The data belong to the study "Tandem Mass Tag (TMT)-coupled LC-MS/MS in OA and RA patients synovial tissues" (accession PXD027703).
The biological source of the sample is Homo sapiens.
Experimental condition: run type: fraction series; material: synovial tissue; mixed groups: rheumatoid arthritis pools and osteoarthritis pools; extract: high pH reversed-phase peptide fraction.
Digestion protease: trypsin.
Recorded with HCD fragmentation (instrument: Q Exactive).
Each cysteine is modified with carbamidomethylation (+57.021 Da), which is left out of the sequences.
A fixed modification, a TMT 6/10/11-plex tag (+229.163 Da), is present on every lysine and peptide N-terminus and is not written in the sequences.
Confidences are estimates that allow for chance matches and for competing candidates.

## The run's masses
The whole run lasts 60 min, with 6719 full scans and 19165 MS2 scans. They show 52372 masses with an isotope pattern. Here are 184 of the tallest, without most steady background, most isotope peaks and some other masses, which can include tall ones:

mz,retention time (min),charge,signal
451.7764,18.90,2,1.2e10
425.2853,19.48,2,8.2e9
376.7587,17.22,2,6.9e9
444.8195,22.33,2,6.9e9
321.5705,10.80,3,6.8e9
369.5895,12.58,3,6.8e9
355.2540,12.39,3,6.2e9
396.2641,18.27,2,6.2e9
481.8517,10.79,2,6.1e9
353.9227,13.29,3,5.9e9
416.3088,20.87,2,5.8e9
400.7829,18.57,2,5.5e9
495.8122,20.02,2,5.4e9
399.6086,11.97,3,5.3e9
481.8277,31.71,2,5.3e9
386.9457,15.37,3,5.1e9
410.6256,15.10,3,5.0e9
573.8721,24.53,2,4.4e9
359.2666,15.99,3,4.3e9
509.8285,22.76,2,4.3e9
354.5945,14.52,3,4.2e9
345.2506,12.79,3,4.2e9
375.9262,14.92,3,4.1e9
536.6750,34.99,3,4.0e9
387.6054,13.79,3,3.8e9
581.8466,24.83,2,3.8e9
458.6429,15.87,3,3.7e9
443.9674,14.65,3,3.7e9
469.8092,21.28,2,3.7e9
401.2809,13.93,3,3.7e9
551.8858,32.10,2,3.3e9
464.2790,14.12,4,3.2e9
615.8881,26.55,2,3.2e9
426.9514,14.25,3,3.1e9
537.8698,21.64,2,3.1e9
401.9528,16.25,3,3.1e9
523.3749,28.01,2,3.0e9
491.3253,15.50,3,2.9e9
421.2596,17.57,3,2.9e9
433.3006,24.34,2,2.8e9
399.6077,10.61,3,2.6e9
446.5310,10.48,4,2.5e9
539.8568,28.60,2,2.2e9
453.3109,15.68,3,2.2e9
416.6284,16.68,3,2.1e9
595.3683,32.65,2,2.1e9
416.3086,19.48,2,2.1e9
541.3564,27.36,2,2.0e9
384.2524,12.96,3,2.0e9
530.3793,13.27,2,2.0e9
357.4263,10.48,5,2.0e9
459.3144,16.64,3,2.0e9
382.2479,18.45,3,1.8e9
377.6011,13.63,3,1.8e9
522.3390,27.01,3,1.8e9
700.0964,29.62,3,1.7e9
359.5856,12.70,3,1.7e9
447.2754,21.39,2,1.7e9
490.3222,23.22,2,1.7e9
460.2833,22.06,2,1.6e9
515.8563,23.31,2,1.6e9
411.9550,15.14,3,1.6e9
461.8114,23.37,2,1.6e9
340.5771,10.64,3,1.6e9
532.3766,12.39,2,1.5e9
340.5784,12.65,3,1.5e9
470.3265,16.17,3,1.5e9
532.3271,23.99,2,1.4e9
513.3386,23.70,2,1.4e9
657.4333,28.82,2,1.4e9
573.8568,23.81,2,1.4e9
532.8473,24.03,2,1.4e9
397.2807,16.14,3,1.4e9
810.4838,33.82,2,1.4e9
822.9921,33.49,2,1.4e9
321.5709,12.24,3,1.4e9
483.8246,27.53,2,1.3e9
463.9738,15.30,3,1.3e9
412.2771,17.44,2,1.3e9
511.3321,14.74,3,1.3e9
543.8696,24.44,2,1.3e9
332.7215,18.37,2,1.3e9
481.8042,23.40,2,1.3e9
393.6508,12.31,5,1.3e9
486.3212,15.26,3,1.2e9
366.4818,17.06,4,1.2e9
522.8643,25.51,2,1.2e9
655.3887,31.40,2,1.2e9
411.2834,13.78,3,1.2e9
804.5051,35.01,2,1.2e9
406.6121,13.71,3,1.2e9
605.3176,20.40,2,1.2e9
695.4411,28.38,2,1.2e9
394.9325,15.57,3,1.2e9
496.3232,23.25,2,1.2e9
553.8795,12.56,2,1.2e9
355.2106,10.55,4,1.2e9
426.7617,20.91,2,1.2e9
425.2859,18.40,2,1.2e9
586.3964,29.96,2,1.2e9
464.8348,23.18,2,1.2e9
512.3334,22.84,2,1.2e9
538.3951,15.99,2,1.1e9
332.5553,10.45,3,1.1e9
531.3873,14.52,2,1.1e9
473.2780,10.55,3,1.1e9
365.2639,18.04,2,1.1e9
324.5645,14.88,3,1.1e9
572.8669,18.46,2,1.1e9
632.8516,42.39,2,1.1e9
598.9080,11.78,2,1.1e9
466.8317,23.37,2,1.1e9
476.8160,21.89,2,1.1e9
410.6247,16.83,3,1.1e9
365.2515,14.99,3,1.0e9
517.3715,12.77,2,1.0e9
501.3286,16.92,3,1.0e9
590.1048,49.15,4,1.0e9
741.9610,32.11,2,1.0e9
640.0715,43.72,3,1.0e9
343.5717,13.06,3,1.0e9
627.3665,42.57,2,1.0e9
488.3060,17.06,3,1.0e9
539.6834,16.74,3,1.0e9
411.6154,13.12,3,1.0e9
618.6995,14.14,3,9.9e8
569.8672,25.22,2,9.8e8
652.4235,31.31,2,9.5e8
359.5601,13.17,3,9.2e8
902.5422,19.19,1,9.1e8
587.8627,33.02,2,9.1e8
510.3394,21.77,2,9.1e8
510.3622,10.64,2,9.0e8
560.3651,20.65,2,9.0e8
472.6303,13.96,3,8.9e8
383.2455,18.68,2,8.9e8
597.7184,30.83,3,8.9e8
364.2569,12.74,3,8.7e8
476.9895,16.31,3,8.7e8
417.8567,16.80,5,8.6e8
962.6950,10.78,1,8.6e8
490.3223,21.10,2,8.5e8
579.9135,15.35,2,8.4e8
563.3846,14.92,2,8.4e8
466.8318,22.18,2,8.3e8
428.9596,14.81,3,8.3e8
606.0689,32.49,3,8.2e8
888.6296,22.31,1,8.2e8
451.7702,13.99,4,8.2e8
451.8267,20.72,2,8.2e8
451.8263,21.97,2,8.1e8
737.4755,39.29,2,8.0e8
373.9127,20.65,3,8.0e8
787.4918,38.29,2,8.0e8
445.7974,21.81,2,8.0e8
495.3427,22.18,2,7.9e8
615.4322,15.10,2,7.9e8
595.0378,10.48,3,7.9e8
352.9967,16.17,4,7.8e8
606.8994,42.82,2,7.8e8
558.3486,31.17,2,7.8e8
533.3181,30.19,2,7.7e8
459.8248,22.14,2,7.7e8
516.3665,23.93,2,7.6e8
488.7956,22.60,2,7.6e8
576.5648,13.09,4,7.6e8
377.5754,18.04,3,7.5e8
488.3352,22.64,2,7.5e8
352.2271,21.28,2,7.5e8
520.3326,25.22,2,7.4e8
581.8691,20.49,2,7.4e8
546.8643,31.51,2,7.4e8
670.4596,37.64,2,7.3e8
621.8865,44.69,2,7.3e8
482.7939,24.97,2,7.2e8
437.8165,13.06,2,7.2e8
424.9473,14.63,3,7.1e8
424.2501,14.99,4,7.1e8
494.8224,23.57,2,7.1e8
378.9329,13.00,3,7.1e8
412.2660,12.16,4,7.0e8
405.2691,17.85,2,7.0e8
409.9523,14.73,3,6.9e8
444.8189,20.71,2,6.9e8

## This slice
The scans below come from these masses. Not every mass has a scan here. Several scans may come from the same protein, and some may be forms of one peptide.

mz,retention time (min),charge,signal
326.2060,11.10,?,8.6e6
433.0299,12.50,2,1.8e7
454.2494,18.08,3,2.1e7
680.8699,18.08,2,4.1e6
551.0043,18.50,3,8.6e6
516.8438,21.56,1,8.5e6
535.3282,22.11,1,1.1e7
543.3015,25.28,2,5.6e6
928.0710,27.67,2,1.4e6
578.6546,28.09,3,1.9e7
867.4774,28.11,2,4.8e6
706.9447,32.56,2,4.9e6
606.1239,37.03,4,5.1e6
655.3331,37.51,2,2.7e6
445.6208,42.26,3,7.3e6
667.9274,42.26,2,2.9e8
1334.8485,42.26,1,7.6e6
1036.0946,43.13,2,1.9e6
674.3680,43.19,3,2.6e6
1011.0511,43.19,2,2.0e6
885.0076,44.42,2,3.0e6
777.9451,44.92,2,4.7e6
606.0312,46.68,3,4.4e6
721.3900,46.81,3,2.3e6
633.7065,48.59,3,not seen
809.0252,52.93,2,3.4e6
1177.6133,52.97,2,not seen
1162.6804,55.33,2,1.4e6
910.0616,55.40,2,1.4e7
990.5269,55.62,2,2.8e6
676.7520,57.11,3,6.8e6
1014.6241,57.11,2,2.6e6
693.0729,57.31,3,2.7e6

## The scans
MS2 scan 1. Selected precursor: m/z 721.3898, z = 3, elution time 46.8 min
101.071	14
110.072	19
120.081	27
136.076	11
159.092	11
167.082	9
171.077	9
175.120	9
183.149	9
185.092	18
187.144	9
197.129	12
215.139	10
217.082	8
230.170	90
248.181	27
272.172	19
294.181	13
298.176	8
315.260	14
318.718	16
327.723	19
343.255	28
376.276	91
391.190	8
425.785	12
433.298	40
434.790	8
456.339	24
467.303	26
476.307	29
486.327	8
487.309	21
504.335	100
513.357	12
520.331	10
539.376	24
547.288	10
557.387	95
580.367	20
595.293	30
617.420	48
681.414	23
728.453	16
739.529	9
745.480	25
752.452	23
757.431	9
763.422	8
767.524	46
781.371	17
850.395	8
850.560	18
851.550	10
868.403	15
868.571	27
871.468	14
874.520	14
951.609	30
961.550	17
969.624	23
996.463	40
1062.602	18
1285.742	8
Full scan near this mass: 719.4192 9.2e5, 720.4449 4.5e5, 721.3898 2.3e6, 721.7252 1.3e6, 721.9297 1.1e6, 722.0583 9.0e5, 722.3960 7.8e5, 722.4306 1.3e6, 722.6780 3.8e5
Possible sequences:
- SYDWSQITTVATFGK [0.99]
Identified fragments:
immonium Q 101.071
immonium F 120.081
immonium Y 136.076
immonium W 159.092
intact tag 230.170
y1+ 376.276
y2+ 433.298
y3+ 580.367
b3+ 595.293
y4+ 681.414
y5+ 752.452
b4+ 781.371
b5-H2O+ 850.395
b5+ 868.403
b6+ 996.463

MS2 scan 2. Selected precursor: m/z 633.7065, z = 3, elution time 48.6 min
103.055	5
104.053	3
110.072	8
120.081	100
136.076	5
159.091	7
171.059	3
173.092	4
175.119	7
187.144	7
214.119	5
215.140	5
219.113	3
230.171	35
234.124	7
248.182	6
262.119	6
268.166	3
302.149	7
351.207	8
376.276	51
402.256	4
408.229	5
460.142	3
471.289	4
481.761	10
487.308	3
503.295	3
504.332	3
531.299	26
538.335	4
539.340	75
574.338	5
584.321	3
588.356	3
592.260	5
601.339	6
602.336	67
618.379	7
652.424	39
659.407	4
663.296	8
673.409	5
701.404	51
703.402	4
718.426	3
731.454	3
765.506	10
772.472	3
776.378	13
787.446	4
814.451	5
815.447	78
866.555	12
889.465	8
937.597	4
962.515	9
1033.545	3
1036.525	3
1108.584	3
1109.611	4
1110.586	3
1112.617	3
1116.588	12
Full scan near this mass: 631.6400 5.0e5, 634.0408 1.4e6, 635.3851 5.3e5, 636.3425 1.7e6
Possible sequences:
- TAEAVNFATLLYK [0.99]
Identified fragments:
immonium F 120.081
immonium Y 136.076
internal-AT 173.092
internal-TL-CO 187.144
internal-VN 214.119
internal-TL 215.140
internal-FA 219.113
intact tag 230.171
internal-NF-CO 234.124
internal-NF 262.119
y1+ 376.276
b2+ 402.256
b3+ 531.299
y2+ 539.340
a4+ 574.338
b4-H2O+ 584.321
b4+ 602.336
y3+ 652.424
a5+ 673.409
b5+ 701.404
y4+ 765.506
b6+ 815.447
y5+ 866.555
y6+ 937.597
b7+ 962.515
b8+ 1033.545
b9-H2O+ 1116.588
Likely co-fragmented peptide: SCDALLFMLNQK (3+, m/z 633.35): y2+ 504.332, b3+ 592.260, y3+ 618.379, b4+ 663.296, b5+ 776.378, b6+ 889.465

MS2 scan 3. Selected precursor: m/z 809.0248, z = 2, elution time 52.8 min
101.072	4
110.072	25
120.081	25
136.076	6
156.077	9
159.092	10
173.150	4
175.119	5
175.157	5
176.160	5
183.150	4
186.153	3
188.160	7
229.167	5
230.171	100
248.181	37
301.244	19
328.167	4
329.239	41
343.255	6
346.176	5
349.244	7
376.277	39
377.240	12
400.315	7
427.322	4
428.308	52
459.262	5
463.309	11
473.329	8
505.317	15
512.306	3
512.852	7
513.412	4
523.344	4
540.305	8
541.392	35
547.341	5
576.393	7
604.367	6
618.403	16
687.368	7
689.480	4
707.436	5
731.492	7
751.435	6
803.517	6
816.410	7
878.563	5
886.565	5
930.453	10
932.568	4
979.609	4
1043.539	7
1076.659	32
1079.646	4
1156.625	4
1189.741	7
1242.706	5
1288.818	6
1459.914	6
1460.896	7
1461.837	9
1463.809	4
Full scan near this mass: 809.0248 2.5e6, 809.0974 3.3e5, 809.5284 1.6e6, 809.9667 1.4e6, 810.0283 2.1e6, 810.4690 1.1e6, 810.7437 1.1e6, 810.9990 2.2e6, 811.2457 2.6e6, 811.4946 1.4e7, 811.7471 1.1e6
Possible sequences:
- VVLPTFILEK [0.99]
Identified fragments:
immonium F 120.081
intact tag 230.171
a1+ 301.244
internal-PTF-H2O 328.167
b1+ 329.239
internal-PTF 346.176
y1+ 376.277
a2+ 400.315
b2+ 428.308
internal-LPTF 459.262
y2+ 505.317
b3+ 541.392
y3+ 618.403
y4+ 731.492
y5+ 878.563
b6+ 886.565
y6+ 979.609
y7+ 1076.659
y8+ 1189.741
y9+ 1288.818
Likely co-fragmented peptide: FYFENLLSK (2+, m/z 809.97): y2+ 463.309, b2+ 540.305, y3+ 576.393, b3+ 687.368, y4+ 689.480, y5+ 803.517, b4+ 816.410, b5+ 930.453, y6+ 932.568, b6+ 1043.539, b7+ 1156.625

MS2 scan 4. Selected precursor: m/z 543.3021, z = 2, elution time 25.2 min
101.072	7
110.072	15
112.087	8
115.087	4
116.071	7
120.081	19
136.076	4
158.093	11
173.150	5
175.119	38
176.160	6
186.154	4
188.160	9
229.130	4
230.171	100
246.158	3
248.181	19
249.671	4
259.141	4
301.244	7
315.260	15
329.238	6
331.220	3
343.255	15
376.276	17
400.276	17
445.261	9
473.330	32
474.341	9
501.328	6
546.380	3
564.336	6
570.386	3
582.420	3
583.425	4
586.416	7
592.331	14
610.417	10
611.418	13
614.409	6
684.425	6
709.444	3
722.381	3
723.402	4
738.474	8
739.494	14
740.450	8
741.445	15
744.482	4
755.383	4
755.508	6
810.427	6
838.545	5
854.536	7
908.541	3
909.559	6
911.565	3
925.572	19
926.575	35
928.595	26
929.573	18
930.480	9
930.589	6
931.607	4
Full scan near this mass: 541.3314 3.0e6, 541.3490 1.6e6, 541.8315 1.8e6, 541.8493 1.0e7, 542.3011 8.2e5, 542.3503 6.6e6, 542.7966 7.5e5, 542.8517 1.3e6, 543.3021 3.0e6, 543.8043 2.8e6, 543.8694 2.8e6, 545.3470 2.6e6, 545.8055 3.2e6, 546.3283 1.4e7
Possible sequences:
- TNFFATR [0.95]
Identified fragments:
immonium R-NH3 112.087
immonium F 120.081
y1-NH3+ 158.093
y1+ 175.119
intact tag 230.171
y2-NH3+ 259.141
b1+ 331.220
b2+ 445.261
a3+ 564.336
b3+ 592.331
y6+ 755.383

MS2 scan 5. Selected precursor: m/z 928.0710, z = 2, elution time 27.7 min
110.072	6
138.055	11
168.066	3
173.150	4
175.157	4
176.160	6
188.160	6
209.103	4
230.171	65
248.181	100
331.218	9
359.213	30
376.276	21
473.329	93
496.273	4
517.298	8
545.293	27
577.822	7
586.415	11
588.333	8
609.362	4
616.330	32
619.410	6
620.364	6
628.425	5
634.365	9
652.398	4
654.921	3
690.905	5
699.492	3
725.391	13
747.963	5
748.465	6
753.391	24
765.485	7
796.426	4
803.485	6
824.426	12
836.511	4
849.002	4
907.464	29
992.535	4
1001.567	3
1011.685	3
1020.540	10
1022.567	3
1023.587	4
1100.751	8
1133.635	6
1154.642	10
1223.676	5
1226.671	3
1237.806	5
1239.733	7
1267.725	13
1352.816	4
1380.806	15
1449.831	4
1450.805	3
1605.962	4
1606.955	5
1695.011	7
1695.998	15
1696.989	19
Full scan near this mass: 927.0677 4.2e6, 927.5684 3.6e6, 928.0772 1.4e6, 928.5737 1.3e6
Possible sequences:
- EHTEPKSLPK picked at isotope +2 [0.90]
Identified fragments:
immonium H 110.072
intact tag 230.171
a1+ 331.218
b1+ 359.213
y1+ 376.276
y2+ 473.329
b2+ 496.273
y3+ 586.415
b7++ 634.365
b8++ 690.905
y9++ 747.963
y9++ isotope 748.465
b7+ 1267.725
b8+ 1380.806

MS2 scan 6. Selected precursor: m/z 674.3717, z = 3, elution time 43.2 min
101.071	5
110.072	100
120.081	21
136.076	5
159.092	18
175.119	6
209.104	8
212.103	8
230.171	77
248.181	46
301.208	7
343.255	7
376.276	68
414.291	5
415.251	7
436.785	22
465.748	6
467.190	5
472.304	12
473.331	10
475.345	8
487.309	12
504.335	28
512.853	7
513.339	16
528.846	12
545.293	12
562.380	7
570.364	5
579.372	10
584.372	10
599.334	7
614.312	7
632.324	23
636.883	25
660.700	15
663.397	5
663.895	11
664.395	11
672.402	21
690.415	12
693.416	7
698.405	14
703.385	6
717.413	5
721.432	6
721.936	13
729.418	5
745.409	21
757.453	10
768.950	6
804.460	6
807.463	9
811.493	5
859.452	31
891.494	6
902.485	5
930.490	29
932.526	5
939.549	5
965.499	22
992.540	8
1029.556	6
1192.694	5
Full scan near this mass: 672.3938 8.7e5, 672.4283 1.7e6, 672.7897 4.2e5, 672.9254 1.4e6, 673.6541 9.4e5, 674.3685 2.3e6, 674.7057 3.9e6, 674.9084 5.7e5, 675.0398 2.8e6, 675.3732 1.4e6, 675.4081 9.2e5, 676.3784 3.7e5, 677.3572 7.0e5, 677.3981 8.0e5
Possible sequences:
- WESLNAVTSNWQK [0.90]
Identified fragments:
immonium Q 101.071
immonium W 159.092
intact tag 230.171
y1+ 376.276
y2-NH3+ 487.309
y2+ 504.335
b2+ 545.293
b3-H2O+ 614.312
b3+ 632.324
y3-H2O+ 672.402
y3+ 690.415
a4+ 717.413
b4+ 745.409
y4+ 804.460
b5+ 859.452
y5+ 891.494
b6+ 930.490
y6+ 992.540
b7+ 1029.556

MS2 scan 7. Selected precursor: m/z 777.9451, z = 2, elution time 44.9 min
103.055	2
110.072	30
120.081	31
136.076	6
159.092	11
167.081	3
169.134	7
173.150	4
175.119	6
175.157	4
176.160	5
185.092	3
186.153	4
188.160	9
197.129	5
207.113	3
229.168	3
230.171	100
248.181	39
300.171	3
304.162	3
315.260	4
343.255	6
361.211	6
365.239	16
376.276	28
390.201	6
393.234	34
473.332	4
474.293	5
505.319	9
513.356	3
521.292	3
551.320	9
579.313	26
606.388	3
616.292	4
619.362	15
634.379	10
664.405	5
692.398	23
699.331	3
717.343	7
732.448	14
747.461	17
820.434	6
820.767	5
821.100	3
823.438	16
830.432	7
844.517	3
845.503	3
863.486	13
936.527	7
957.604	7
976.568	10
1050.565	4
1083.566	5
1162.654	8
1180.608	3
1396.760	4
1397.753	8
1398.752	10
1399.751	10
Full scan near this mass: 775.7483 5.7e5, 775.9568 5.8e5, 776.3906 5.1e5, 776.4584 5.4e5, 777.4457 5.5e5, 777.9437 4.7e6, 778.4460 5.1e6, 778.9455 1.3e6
Possible sequences:
- YWLMLNEK [0.99]
Identified fragments:
immonium Y 136.076
immonium W 159.092
intact tag 230.171
a1+ 365.239
y1+ 376.276
b1+ 393.234
y2+ 505.319
a2+ 551.320
b2+ 579.313
y3+ 619.362
a3+ 664.405
b3+ 692.398
y4+ 732.448
b4+ 823.438
y5+ 863.486
b5+ 936.527
y6+ 976.568
b6+ 1050.565
y7+ 1162.654

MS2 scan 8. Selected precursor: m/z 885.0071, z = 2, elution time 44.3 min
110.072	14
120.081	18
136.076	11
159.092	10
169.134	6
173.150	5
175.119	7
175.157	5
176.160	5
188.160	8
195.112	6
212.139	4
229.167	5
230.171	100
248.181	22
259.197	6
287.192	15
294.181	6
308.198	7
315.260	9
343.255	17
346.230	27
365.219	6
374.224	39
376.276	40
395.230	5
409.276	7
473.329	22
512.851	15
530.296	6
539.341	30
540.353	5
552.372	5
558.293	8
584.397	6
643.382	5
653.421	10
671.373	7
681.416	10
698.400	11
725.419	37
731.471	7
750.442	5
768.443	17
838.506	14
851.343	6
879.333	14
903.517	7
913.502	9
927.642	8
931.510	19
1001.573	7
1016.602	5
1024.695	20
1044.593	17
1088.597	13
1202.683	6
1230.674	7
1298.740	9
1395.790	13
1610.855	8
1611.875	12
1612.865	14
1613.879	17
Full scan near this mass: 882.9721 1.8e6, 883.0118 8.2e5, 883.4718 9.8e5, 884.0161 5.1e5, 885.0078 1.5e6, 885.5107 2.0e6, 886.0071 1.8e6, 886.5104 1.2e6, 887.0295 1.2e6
Possible sequences:
- GSPPISYIWYK [0.99]
Identified fragments:
immonium Y 136.076
immonium W 159.092
internal-PP 195.112
intact tag 230.171
a1+ 259.197
b1+ 287.192
internal-PPI 308.198
a2+ 346.230
b2+ 374.224
y1+ 376.276
internal-SPPI 395.230
y2+ 539.341
internal-PPISY 558.293
a5+ 653.421
internal-PPISYI 671.373
b5+ 681.416
y9++ 698.400
y3+ 725.419
b6-H2O+ 750.442
b6+ 768.443
y4+ 838.506
a7+ 903.517
b7-H2O+ 913.502
b7+ 931.510
y5+ 1001.573
a8+ 1016.602
b8+ 1044.593
y6+ 1088.597
a9+ 1202.683
b9+ 1230.674
y8+ 1298.740
y9+ 1395.790

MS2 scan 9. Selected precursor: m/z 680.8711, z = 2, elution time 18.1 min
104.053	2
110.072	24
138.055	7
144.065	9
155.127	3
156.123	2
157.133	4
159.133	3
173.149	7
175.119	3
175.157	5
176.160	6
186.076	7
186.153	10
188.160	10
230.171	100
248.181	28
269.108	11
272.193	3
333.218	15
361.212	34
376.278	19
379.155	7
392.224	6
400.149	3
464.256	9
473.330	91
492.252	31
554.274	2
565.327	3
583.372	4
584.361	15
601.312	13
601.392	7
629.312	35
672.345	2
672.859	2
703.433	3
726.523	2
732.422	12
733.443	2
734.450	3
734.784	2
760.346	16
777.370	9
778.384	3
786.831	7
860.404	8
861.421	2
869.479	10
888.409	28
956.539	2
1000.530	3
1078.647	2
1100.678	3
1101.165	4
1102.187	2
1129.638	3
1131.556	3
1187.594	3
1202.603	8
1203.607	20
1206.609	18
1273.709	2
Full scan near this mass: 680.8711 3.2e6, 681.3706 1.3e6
Possible sequences:
- MMHMQPK [0.99]
Identified fragments:
immonium M 104.053
immonium H 110.072
intact tag 230.171
internal-MH 269.108
a1+ 333.218
b1+ 361.212
y1+ 376.278
internal-MHM 400.149
a2+ 464.256
y2+ 473.330
b2+ 492.252
y3-NH3+ 584.361
a3+ 601.312
y3+ 601.392
b3+ 629.312
y4+ 732.422
b4+ 760.346
y5+ 869.479
b5+ 888.409
y6+ 1000.530

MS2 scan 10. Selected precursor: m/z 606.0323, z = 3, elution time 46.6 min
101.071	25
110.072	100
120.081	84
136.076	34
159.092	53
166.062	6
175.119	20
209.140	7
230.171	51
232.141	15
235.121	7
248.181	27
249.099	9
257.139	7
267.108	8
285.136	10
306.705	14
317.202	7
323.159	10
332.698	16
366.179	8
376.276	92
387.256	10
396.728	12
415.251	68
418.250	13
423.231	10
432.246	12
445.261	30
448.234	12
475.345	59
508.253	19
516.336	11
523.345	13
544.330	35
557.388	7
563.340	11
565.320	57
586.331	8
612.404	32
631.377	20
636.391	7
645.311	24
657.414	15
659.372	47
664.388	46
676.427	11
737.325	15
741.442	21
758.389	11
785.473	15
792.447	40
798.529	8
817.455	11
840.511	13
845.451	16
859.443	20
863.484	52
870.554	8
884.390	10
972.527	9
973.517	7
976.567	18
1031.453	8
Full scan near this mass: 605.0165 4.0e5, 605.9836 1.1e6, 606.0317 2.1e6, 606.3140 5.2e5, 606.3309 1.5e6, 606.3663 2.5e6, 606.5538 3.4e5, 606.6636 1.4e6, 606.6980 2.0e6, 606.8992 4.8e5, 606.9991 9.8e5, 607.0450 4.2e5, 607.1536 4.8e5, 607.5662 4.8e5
Possible sequences:
- STFVQALVEHVK [0.99]
Identified fragments:
immonium Q 101.071
immonium H 110.072
immonium F 120.081
intact tag 230.171
internal-EH-H2O 249.099
internal-EH 267.108
y3++ 306.705
b1+ 317.202
internal-VEH 366.179
y1+ 376.276
b2+ 418.250
y2+ 475.345
b3+ 565.320
y3+ 612.404
a4+ 636.391
b4+ 664.388
y4+ 741.442
b5+ 792.447
y5+ 840.511
b6+ 863.484
b7+ 976.567

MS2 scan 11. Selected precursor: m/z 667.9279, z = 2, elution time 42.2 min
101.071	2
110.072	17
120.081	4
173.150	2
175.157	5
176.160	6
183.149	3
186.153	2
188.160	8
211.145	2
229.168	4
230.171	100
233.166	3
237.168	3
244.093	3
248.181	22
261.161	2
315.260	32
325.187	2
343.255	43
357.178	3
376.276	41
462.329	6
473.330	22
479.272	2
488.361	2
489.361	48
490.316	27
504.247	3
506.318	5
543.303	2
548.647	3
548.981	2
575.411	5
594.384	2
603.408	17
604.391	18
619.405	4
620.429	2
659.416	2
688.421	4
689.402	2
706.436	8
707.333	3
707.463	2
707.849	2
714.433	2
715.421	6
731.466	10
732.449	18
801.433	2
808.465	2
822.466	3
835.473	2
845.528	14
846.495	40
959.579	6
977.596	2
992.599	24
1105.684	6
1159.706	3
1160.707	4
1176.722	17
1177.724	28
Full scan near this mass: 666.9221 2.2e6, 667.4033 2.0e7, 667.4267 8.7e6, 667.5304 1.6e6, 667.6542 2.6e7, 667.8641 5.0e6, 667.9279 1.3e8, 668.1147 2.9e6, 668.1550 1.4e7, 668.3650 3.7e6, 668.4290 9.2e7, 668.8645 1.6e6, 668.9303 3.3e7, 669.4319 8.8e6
Possible sequences:
- IFLQDIK [0.99]
Identified fragments:
immonium Q 101.071
immonium F 120.081
intact tag 230.171
internal-FL-CO 233.166
internal-QD 244.093
internal-FL 261.161
a1+ 315.260
b1+ 343.255
internal-LQD 357.178
y1+ 376.276
a2+ 462.329
y2+ 489.361
internal-FLQD 504.247
a3+ 575.411
b3+ 603.408
y3+ 604.391
prec-NH3++ 659.416
b4-NH3+ 714.433
y4-NH3+ 715.421
b4+ 731.466
y4+ 732.449
y5+ 845.528
b5+ 846.495
b6+ 959.579
y6+ 992.599

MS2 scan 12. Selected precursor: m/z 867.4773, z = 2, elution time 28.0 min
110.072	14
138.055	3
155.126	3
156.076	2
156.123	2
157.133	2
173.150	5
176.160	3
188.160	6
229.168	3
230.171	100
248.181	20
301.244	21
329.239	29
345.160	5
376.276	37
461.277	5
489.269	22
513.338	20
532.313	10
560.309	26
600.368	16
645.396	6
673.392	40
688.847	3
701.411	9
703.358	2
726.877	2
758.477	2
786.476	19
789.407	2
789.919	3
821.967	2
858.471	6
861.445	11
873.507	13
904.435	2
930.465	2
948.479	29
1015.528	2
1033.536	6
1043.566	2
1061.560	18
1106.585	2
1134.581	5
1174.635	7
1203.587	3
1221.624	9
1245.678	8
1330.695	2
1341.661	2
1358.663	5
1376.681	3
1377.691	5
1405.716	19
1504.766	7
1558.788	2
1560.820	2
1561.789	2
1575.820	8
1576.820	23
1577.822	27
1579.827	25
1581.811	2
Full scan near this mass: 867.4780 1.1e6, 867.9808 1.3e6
Possible sequences:
- VCALLSCTSHK [0.99]
Identified fragments:
immonium H 110.072
intact tag 230.171
a1+ 301.244
b1+ 329.239
internal-CAL 345.160
y1+ 376.276
a2+ 461.277
b2+ 489.269
y2+ 513.338
a3+ 532.313
b3+ 560.309
y3+ 600.368
a4+ 645.396
b4+ 673.392
y4+ 701.411
y10++ 703.358
a5+ 758.477
b5+ 786.476
prec-H2O++ 858.471
y5+ 861.445
b6+ 873.507
y6-H2O+ 930.465
y6+ 948.479
b7-H2O+ 1015.528
b7+ 1033.536
y7+ 1061.560
a8+ 1106.585
b8+ 1134.581
y8+ 1174.635
b9+ 1221.624
y9+ 1245.678
b10+ 1358.663
y10+ 1405.716

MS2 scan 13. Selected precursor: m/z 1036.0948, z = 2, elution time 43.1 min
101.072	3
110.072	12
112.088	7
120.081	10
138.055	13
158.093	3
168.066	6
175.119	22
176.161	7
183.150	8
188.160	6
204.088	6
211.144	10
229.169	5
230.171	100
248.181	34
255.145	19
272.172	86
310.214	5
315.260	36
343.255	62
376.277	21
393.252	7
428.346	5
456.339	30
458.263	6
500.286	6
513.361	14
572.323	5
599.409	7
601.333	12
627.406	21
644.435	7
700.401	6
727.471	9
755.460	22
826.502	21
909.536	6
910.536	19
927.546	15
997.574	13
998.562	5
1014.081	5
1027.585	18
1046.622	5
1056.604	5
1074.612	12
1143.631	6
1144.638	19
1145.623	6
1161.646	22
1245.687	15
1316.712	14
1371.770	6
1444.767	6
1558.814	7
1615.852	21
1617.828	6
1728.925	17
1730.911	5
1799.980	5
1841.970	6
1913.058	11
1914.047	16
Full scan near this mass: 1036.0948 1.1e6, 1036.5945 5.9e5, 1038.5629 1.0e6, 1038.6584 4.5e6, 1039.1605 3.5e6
Possible sequences:
- LLGNQATFSPIVTVEPR [0.99]
Identified fragments:
immonium Q 101.072
immonium R-NH3 112.088
immonium F 120.081
y1-NH3+ 158.093
y1+ 175.119
internal-PI-CO 183.150
internal-PI 211.144
intact tag 230.171
y2-NH3+ 255.145
y2+ 272.172
internal-PIV 310.214
a1+ 315.260
b1+ 343.255
a2+ 428.346
b2+ 456.339
y4+ 500.286
b3+ 513.361
a4+ 599.409
y5+ 601.333
b4+ 627.406
y6+ 700.401
a5+ 727.471
b5+ 755.460
b6+ 826.502
b7-H2O+ 909.536
y8+ 910.536
b7+ 927.546
y9+ 997.574
prec-NH3++ 1027.585
a8+ 1046.622
b8-H2O+ 1056.604
b8+ 1074.612
b9-H2O+ 1143.631
y10+ 1144.638
b9+ 1161.646
y11+ 1245.687
y12+ 1316.712
b11+ 1371.770
y13+ 1444.767
y14+ 1558.814
y15+ 1615.852
y16+ 1728.925

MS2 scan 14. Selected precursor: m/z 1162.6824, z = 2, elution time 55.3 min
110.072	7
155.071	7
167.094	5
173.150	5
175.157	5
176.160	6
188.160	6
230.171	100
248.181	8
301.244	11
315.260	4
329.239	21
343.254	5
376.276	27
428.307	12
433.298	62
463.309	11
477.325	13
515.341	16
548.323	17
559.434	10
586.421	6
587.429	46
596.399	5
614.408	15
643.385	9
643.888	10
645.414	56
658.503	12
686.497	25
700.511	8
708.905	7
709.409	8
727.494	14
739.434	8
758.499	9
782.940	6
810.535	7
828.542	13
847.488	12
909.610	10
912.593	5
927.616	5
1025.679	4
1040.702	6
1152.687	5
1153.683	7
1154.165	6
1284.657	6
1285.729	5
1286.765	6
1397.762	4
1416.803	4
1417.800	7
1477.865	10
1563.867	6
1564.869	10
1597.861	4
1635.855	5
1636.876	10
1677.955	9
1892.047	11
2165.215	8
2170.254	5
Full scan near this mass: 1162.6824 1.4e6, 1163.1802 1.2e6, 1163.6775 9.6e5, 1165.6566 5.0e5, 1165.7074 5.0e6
Possible sequences:
- KVPELMEMFLPATK picked at isotope +3 [0.90]
Identified fragments:
intact tag 230.171
y1+ 376.276
y2+ 477.325
a1+ 559.434
b1+ 587.429
b7++ 643.385
b7++ isotope 643.888
y4+ 645.414
a2+ 658.503
b2+ 686.497
b8++ 708.905
b8++ isotope 709.409
y5+ 758.499
b4+ 912.593
b5+ 1025.679
b8+ 1416.803
b8+ isotope 1417.800
b9+ 1563.867
b9+ isotope 1564.869

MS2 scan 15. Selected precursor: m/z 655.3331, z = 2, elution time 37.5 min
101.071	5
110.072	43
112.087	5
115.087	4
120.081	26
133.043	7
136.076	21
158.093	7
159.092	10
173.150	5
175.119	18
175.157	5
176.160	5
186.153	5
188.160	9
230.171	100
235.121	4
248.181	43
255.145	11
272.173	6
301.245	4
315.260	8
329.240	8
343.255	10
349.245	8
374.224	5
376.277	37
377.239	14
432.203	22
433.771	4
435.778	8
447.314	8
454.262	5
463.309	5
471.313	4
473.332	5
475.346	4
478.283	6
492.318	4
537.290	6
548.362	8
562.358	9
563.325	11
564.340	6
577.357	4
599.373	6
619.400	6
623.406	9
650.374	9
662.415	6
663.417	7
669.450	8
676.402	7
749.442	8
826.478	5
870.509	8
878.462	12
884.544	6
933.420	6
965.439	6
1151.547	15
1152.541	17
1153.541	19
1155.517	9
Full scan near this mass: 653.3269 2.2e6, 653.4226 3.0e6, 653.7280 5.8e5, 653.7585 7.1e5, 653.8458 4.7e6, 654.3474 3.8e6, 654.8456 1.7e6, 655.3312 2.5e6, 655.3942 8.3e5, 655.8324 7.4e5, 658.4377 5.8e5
Possible sequences:
- FWLSDCPR [0.99]
Identified fragments:
immonium R-NH3 112.087
immonium F 120.081
immonium C(cam) 133.043
y1-NH3+ 158.093
immonium W 159.092
y1+ 175.119
intact tag 230.171
y2-NH3+ 255.145
y2+ 272.173
a1+ 349.245
b1+ 377.239
y3+ 432.203
b3+ 676.402
b5+ 878.462
y7+ 933.420

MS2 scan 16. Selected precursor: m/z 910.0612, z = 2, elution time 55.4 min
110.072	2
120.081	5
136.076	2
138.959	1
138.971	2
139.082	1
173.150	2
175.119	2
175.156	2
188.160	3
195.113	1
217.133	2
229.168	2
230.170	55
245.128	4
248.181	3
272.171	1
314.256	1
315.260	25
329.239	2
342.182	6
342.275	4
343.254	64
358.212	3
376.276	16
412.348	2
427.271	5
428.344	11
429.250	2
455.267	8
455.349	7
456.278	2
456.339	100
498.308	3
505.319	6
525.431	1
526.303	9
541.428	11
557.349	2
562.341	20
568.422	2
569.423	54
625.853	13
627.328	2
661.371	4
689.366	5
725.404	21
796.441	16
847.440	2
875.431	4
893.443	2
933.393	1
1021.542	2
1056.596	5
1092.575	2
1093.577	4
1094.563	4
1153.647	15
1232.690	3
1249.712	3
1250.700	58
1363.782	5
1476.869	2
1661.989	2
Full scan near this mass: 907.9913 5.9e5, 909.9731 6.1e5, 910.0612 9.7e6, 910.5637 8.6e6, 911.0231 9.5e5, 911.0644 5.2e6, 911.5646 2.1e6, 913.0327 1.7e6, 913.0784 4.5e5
Possible sequences:
- IIIPPFLAYGEK [0.99]
Identified fragments:
immonium F 120.081
immonium Y 136.076
internal-PP 195.113
internal-PF-CO 217.133
intact tag 230.170
internal-PF 245.128
a1+ 315.260
internal-PPF 342.182
b1+ 343.254
internal-PFL 358.212
y1+ 376.276
a2+ 428.344
internal-PFLA 429.250
y6++ 455.267
b2+ 456.339
y2+ 505.319
internal-PPFLA 526.303
a3+ 541.428
y3+ 562.341
b3+ 569.423
y9++ 625.853
internal-PPFLAY 689.366
y4+ 725.404
y5+ 796.441
y7+ 1056.596
y8+ 1153.647
y9-H2O+ 1232.690
y9+ 1250.700
y10+ 1363.782
y11+ 1476.869

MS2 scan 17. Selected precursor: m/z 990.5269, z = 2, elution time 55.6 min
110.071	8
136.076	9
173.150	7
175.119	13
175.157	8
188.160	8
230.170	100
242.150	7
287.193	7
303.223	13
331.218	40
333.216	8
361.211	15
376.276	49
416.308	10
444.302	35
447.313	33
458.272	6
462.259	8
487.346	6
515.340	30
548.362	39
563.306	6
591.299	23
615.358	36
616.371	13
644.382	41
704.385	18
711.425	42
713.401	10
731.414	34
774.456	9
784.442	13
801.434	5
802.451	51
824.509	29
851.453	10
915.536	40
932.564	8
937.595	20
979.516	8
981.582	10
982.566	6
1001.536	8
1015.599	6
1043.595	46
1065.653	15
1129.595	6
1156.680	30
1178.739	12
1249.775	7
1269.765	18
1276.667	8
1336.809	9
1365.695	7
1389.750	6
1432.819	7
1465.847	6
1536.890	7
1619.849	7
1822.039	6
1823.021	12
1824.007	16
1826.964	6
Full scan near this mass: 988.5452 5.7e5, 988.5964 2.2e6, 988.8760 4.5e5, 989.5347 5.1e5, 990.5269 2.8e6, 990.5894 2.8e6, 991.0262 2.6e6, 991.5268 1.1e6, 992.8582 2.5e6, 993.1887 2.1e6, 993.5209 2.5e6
Possible sequences:
- MTELFQSLADLNNVR [0.99]
Identified fragments:
y1+ 175.119
intact tag 230.170
a1+ 333.216
b1+ 361.211
b2+ 462.259
a3+ 563.306
b3+ 591.299
y5+ 615.358
b4+ 704.385
b5+ 851.453
b6+ 979.516
y9+ 1001.536
y10+ 1129.595
y11+ 1276.667
b10+ 1365.695
y12+ 1389.750
y14+ 1619.849

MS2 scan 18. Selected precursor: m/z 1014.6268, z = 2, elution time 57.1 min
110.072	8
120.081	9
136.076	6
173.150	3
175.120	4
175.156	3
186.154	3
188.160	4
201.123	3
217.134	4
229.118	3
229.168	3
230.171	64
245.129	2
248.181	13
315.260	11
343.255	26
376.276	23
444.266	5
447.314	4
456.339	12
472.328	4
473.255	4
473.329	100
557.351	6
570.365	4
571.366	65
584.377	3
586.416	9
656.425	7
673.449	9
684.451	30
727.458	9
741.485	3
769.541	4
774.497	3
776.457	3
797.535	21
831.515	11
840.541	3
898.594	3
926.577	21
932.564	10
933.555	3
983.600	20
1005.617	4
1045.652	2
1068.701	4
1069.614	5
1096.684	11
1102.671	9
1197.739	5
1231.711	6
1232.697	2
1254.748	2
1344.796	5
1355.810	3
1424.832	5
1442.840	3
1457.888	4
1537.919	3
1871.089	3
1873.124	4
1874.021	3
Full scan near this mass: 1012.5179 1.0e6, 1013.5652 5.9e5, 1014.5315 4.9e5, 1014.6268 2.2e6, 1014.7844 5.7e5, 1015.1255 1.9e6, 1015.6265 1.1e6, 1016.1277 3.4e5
Possible sequences:
- LLDLLEGLTGTSLPK [0.99]
Identified fragments:
internal-SL 201.123
internal-LD 229.118
intact tag 230.171
a1+ 315.260
b1+ 343.255
y1+ 376.276
b2+ 456.339
y2+ 473.329
b3+ 571.366
y3+ 586.416
y4-NH3+ 656.425
y4+ 673.449
b4+ 684.451
a5+ 769.541
y5+ 774.497
b5+ 797.535
y6+ 831.515
b6+ 926.577
y7+ 932.564
b7+ 983.600
prec-H2O++ 1005.617
y8+ 1045.652
b8+ 1096.684
y9+ 1102.671
b9+ 1197.739
y10+ 1231.711
b10+ 1254.748
y11+ 1344.796
b11+ 1355.810
b12-H2O+ 1424.832
b12+ 1442.840
y12+ 1457.888
b13-H2O+ 1537.919

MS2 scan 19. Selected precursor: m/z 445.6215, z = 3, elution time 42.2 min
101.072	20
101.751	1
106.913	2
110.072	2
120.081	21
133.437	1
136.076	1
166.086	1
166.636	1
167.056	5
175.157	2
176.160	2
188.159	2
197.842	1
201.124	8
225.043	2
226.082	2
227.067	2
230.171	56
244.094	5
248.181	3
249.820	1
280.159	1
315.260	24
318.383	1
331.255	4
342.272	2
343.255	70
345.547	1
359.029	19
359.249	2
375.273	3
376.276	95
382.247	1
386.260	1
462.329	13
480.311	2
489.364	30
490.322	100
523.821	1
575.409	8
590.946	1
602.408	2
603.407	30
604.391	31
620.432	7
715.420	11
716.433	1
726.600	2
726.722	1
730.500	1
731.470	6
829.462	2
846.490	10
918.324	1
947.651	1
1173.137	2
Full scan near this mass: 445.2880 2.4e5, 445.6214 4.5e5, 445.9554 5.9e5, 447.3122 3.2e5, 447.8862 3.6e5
Same neutral mass as scan 11, at another charge and at about the same time. Shared peaks include scan 11's b1+, b3+, b4+, b5+, y1+, y2+ and y3+.
Possible sequences:
- IFLQDIK [0.98]
Identified fragments:
immonium Q 101.072
immonium F 120.081
intact tag 230.171
internal-QD 244.094
a1+ 315.260
b1+ 343.255
y1-NH3+ 359.249
y1+ 376.276
a2+ 462.329
y2+ 489.364
b2+ 490.322
a3+ 575.409
b3+ 603.407
y3+ 604.391
y4-NH3+ 715.420
b4+ 731.470
b5-NH3+ 829.462
b5+ 846.490

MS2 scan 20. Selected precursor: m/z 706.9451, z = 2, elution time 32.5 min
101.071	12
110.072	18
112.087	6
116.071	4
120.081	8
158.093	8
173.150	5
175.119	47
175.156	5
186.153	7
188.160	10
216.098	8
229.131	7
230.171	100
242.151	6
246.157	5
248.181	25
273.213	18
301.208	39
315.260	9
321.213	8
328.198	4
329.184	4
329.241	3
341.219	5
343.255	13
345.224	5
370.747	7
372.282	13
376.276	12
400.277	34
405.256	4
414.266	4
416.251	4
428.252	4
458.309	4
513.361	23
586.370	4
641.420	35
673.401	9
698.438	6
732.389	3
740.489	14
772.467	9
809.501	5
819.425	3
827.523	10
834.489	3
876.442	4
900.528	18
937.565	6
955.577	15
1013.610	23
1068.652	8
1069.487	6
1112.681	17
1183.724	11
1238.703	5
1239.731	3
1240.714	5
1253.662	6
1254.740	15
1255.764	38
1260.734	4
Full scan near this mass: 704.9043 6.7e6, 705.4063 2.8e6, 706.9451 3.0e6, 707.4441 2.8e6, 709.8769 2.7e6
Possible sequences:
- AVIQVSQIVAR [0.99]
Identified fragments:
immonium Q 101.071
immonium R-NH3 112.087
y1-NH3+ 158.093
y1+ 175.119
internal-SQ 216.098
y2-NH3+ 229.131
intact tag 230.171
internal-IQ 242.151
y2+ 246.157
a1+ 273.213
b1+ 301.208
y3-NH3+ 328.198
internal-SQI 329.184
internal-VIQ 341.219
y3+ 345.224
a2+ 372.282
b2+ 400.277
internal-IQVS 428.252
y4+ 458.309
b3+ 513.361
y5+ 586.370
b4+ 641.420
y6+ 673.401
prec-NH3++ 698.438
b5+ 740.489
y7+ 772.467
b6+ 827.523
y8+ 900.528
b7-H2O+ 937.565
b7+ 955.577
y9+ 1013.610
y10+ 1112.681

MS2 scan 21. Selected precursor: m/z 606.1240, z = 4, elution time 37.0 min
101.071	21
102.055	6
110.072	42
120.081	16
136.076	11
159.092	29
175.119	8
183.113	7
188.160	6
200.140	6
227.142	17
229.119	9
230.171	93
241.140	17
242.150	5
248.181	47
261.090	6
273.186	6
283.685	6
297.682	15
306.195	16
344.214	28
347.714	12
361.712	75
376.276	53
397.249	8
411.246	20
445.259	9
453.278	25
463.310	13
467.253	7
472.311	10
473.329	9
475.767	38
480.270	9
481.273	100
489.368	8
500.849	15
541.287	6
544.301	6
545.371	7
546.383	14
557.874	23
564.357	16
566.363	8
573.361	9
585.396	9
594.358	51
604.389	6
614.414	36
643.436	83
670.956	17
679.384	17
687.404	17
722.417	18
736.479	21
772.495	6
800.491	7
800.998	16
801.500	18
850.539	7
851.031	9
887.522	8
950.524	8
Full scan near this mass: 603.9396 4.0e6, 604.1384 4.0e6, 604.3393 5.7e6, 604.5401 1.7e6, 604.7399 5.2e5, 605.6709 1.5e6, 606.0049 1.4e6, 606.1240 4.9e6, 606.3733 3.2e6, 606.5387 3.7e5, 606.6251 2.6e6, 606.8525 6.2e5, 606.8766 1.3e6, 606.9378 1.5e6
Possible sequences:
- NHLQVEMILNKPGLK [0.99]
Identified fragments:
immonium Q 101.071
immonium E 102.055
immonium H 110.072
internal-VE 229.119
intact tag 230.171
b2++ 241.140
internal-LQ 242.150
internal-EM 261.090
b3++ 297.682
b1+ 344.214
b4++ 361.712
y1+ 376.276
b5++ 411.246
a2+ 453.278
b6-NH3++ 467.253
internal-NK 472.311
b6++ 475.767
b2+ 481.273
y5++ 500.849
b7++ 541.287
y3+ 546.383
y6++ 557.874
a3+ 566.363
internal-LNK 585.396
b3+ 594.358
y7++ 614.414
y4+ 643.436
y8++ 670.956
b4+ 722.417
y9++ 736.479
y10++ 800.998
y10++ isotope 801.500
y11++ 850.539
b6+ 950.524

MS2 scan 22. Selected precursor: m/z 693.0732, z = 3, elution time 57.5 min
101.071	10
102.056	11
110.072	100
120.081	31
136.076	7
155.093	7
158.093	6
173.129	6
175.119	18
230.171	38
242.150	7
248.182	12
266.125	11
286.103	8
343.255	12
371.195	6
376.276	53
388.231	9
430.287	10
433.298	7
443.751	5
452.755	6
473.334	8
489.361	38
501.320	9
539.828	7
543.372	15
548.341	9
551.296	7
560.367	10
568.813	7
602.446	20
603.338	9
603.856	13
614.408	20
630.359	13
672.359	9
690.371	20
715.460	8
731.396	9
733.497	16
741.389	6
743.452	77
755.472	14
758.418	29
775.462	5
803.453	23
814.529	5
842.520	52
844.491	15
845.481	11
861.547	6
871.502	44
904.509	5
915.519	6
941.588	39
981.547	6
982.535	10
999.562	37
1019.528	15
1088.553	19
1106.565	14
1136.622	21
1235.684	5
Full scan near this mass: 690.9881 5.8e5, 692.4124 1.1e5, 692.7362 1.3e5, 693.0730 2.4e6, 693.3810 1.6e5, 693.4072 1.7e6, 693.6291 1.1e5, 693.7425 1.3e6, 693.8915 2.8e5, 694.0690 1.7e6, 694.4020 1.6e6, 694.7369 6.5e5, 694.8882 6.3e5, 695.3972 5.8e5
Possible sequences:
- LSIAEVVHQLQEIAAAR [0.99]
Identified fragments:
immonium Q 101.071
immonium E 102.056
immonium H 110.072
y1-NH3+ 158.093
y1+ 175.119
intact tag 230.171
internal-QL 242.150
internal-HQ 266.125
b1+ 343.255
y7-NH3++ 371.195
y4+ 388.231
b2+ 430.287
y5+ 501.320
b8++ 539.828
b3+ 543.372
y10++ 568.813
b9++ 603.856
b4+ 614.408
y6+ 630.359
a5+ 715.460
y7-NH3+ 741.389
b5+ 743.452
y7+ 758.418
a6+ 814.529
b6+ 842.520
y8+ 871.502
b7+ 941.588
y9-H2O+ 981.547
y9-NH3+ 982.535
y9+ 999.562
y10+ 1136.622
y11+ 1235.684

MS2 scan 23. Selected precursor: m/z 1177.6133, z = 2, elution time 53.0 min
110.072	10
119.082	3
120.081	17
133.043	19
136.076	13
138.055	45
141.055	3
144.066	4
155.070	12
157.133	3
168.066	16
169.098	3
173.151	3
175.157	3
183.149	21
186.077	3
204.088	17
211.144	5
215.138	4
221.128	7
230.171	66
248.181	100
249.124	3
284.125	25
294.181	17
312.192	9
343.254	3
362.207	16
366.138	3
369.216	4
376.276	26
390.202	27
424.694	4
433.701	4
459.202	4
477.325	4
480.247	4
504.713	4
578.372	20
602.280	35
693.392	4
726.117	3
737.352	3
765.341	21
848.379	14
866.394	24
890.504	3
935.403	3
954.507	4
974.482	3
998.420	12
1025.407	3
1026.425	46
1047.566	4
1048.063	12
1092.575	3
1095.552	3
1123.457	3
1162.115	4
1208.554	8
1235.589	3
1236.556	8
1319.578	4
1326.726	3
Possible sequences: unidentified

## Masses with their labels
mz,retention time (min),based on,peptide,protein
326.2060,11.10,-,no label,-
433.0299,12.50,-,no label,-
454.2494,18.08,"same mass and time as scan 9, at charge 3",MMHMQPK,PSAP
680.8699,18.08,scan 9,MMHMQPK,PSAP
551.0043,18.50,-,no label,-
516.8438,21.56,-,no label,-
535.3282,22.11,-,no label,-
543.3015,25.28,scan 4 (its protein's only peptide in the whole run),TNFFATR,CBR3 (rests on one peptide)
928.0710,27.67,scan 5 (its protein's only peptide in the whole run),EHTEPKSLPK picked at isotope +2,CAST (rests on one peptide)
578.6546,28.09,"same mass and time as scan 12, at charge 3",VCALLSCTSHK,AKR1B1
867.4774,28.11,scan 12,VCALLSCTSHK,AKR1B1
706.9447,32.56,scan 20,AVIQVSQIVAR,DCXR
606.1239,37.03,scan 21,NHLQVEMILNKPGLK,AKR1B1
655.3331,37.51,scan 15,FWLSDCPR,ANK1
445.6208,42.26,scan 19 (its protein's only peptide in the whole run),IFLQDIK,FTH1 (rests on one peptide)
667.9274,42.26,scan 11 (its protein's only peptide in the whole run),IFLQDIK,FTH1 (rests on one peptide)
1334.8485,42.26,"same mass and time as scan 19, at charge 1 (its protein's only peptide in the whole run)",IFLQDIK,FTH1 (rests on one peptide)
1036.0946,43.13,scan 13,LLGNQATFSPIVTVEPR,ANK1
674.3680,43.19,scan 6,WESLNAVTSNWQK,UTRN
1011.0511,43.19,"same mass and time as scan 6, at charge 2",WESLNAVTSNWQK,UTRN
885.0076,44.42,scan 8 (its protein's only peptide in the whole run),GSPPISYIWYK,VSIG4 (rests on one peptide)
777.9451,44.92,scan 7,YWLMLNEK,PTGES2
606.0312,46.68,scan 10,STFVQALVEHVK,PSAP
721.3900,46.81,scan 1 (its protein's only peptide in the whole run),SYDWSQITTVATFGK,CTBS (rests on one peptide)
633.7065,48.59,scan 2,TAEAVNFATLLYK,ANK1
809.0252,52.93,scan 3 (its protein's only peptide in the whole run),VVLPTFILEK,OSBPL11 (or a close relative) (rests on one peptide)
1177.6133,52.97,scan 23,no label,-
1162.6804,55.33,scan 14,KVPELMEMFLPATK picked at isotope +3,AP1G1
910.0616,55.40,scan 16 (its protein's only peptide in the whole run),IIIPPFLAYGEK,FKBP10 (rests on one peptide)
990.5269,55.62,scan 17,MTELFQSLADLNNVR,UTRN
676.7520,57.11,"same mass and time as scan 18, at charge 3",LLDLLEGLTGTSLPK,UTRN
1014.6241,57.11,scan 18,LLDLLEGLTGTSLPK,UTRN
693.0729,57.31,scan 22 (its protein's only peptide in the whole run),LSIAEVVHQLQEIAAAR,GAK (rests on one peptide)

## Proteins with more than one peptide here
- Scans 2, 13 and 15: 3 peptides of Ankyrin-1 (ANK1, P16157). These scans cover residues 1121-1137 and 1211-1231 of its 1881 residues.
- Scans 6, 17 and 18: 3 peptides of Utrophin (UTRN, P46939). These scans cover residues 66-80, 2672-2684 and 2845-2859 of its 3433 residues.
- Scans 9 and 10: 2 peptides of Prosaposin (PSAP, P07602). These scans cover residues 216-227 and 256-262 of its 524 residues.
- Scans 12 and 21: 2 peptides of Aldo-keto reductase family 1 member B1 (AKR1B1, P15121). These scans cover residues 163-177 and 298-308 of its 316 residues.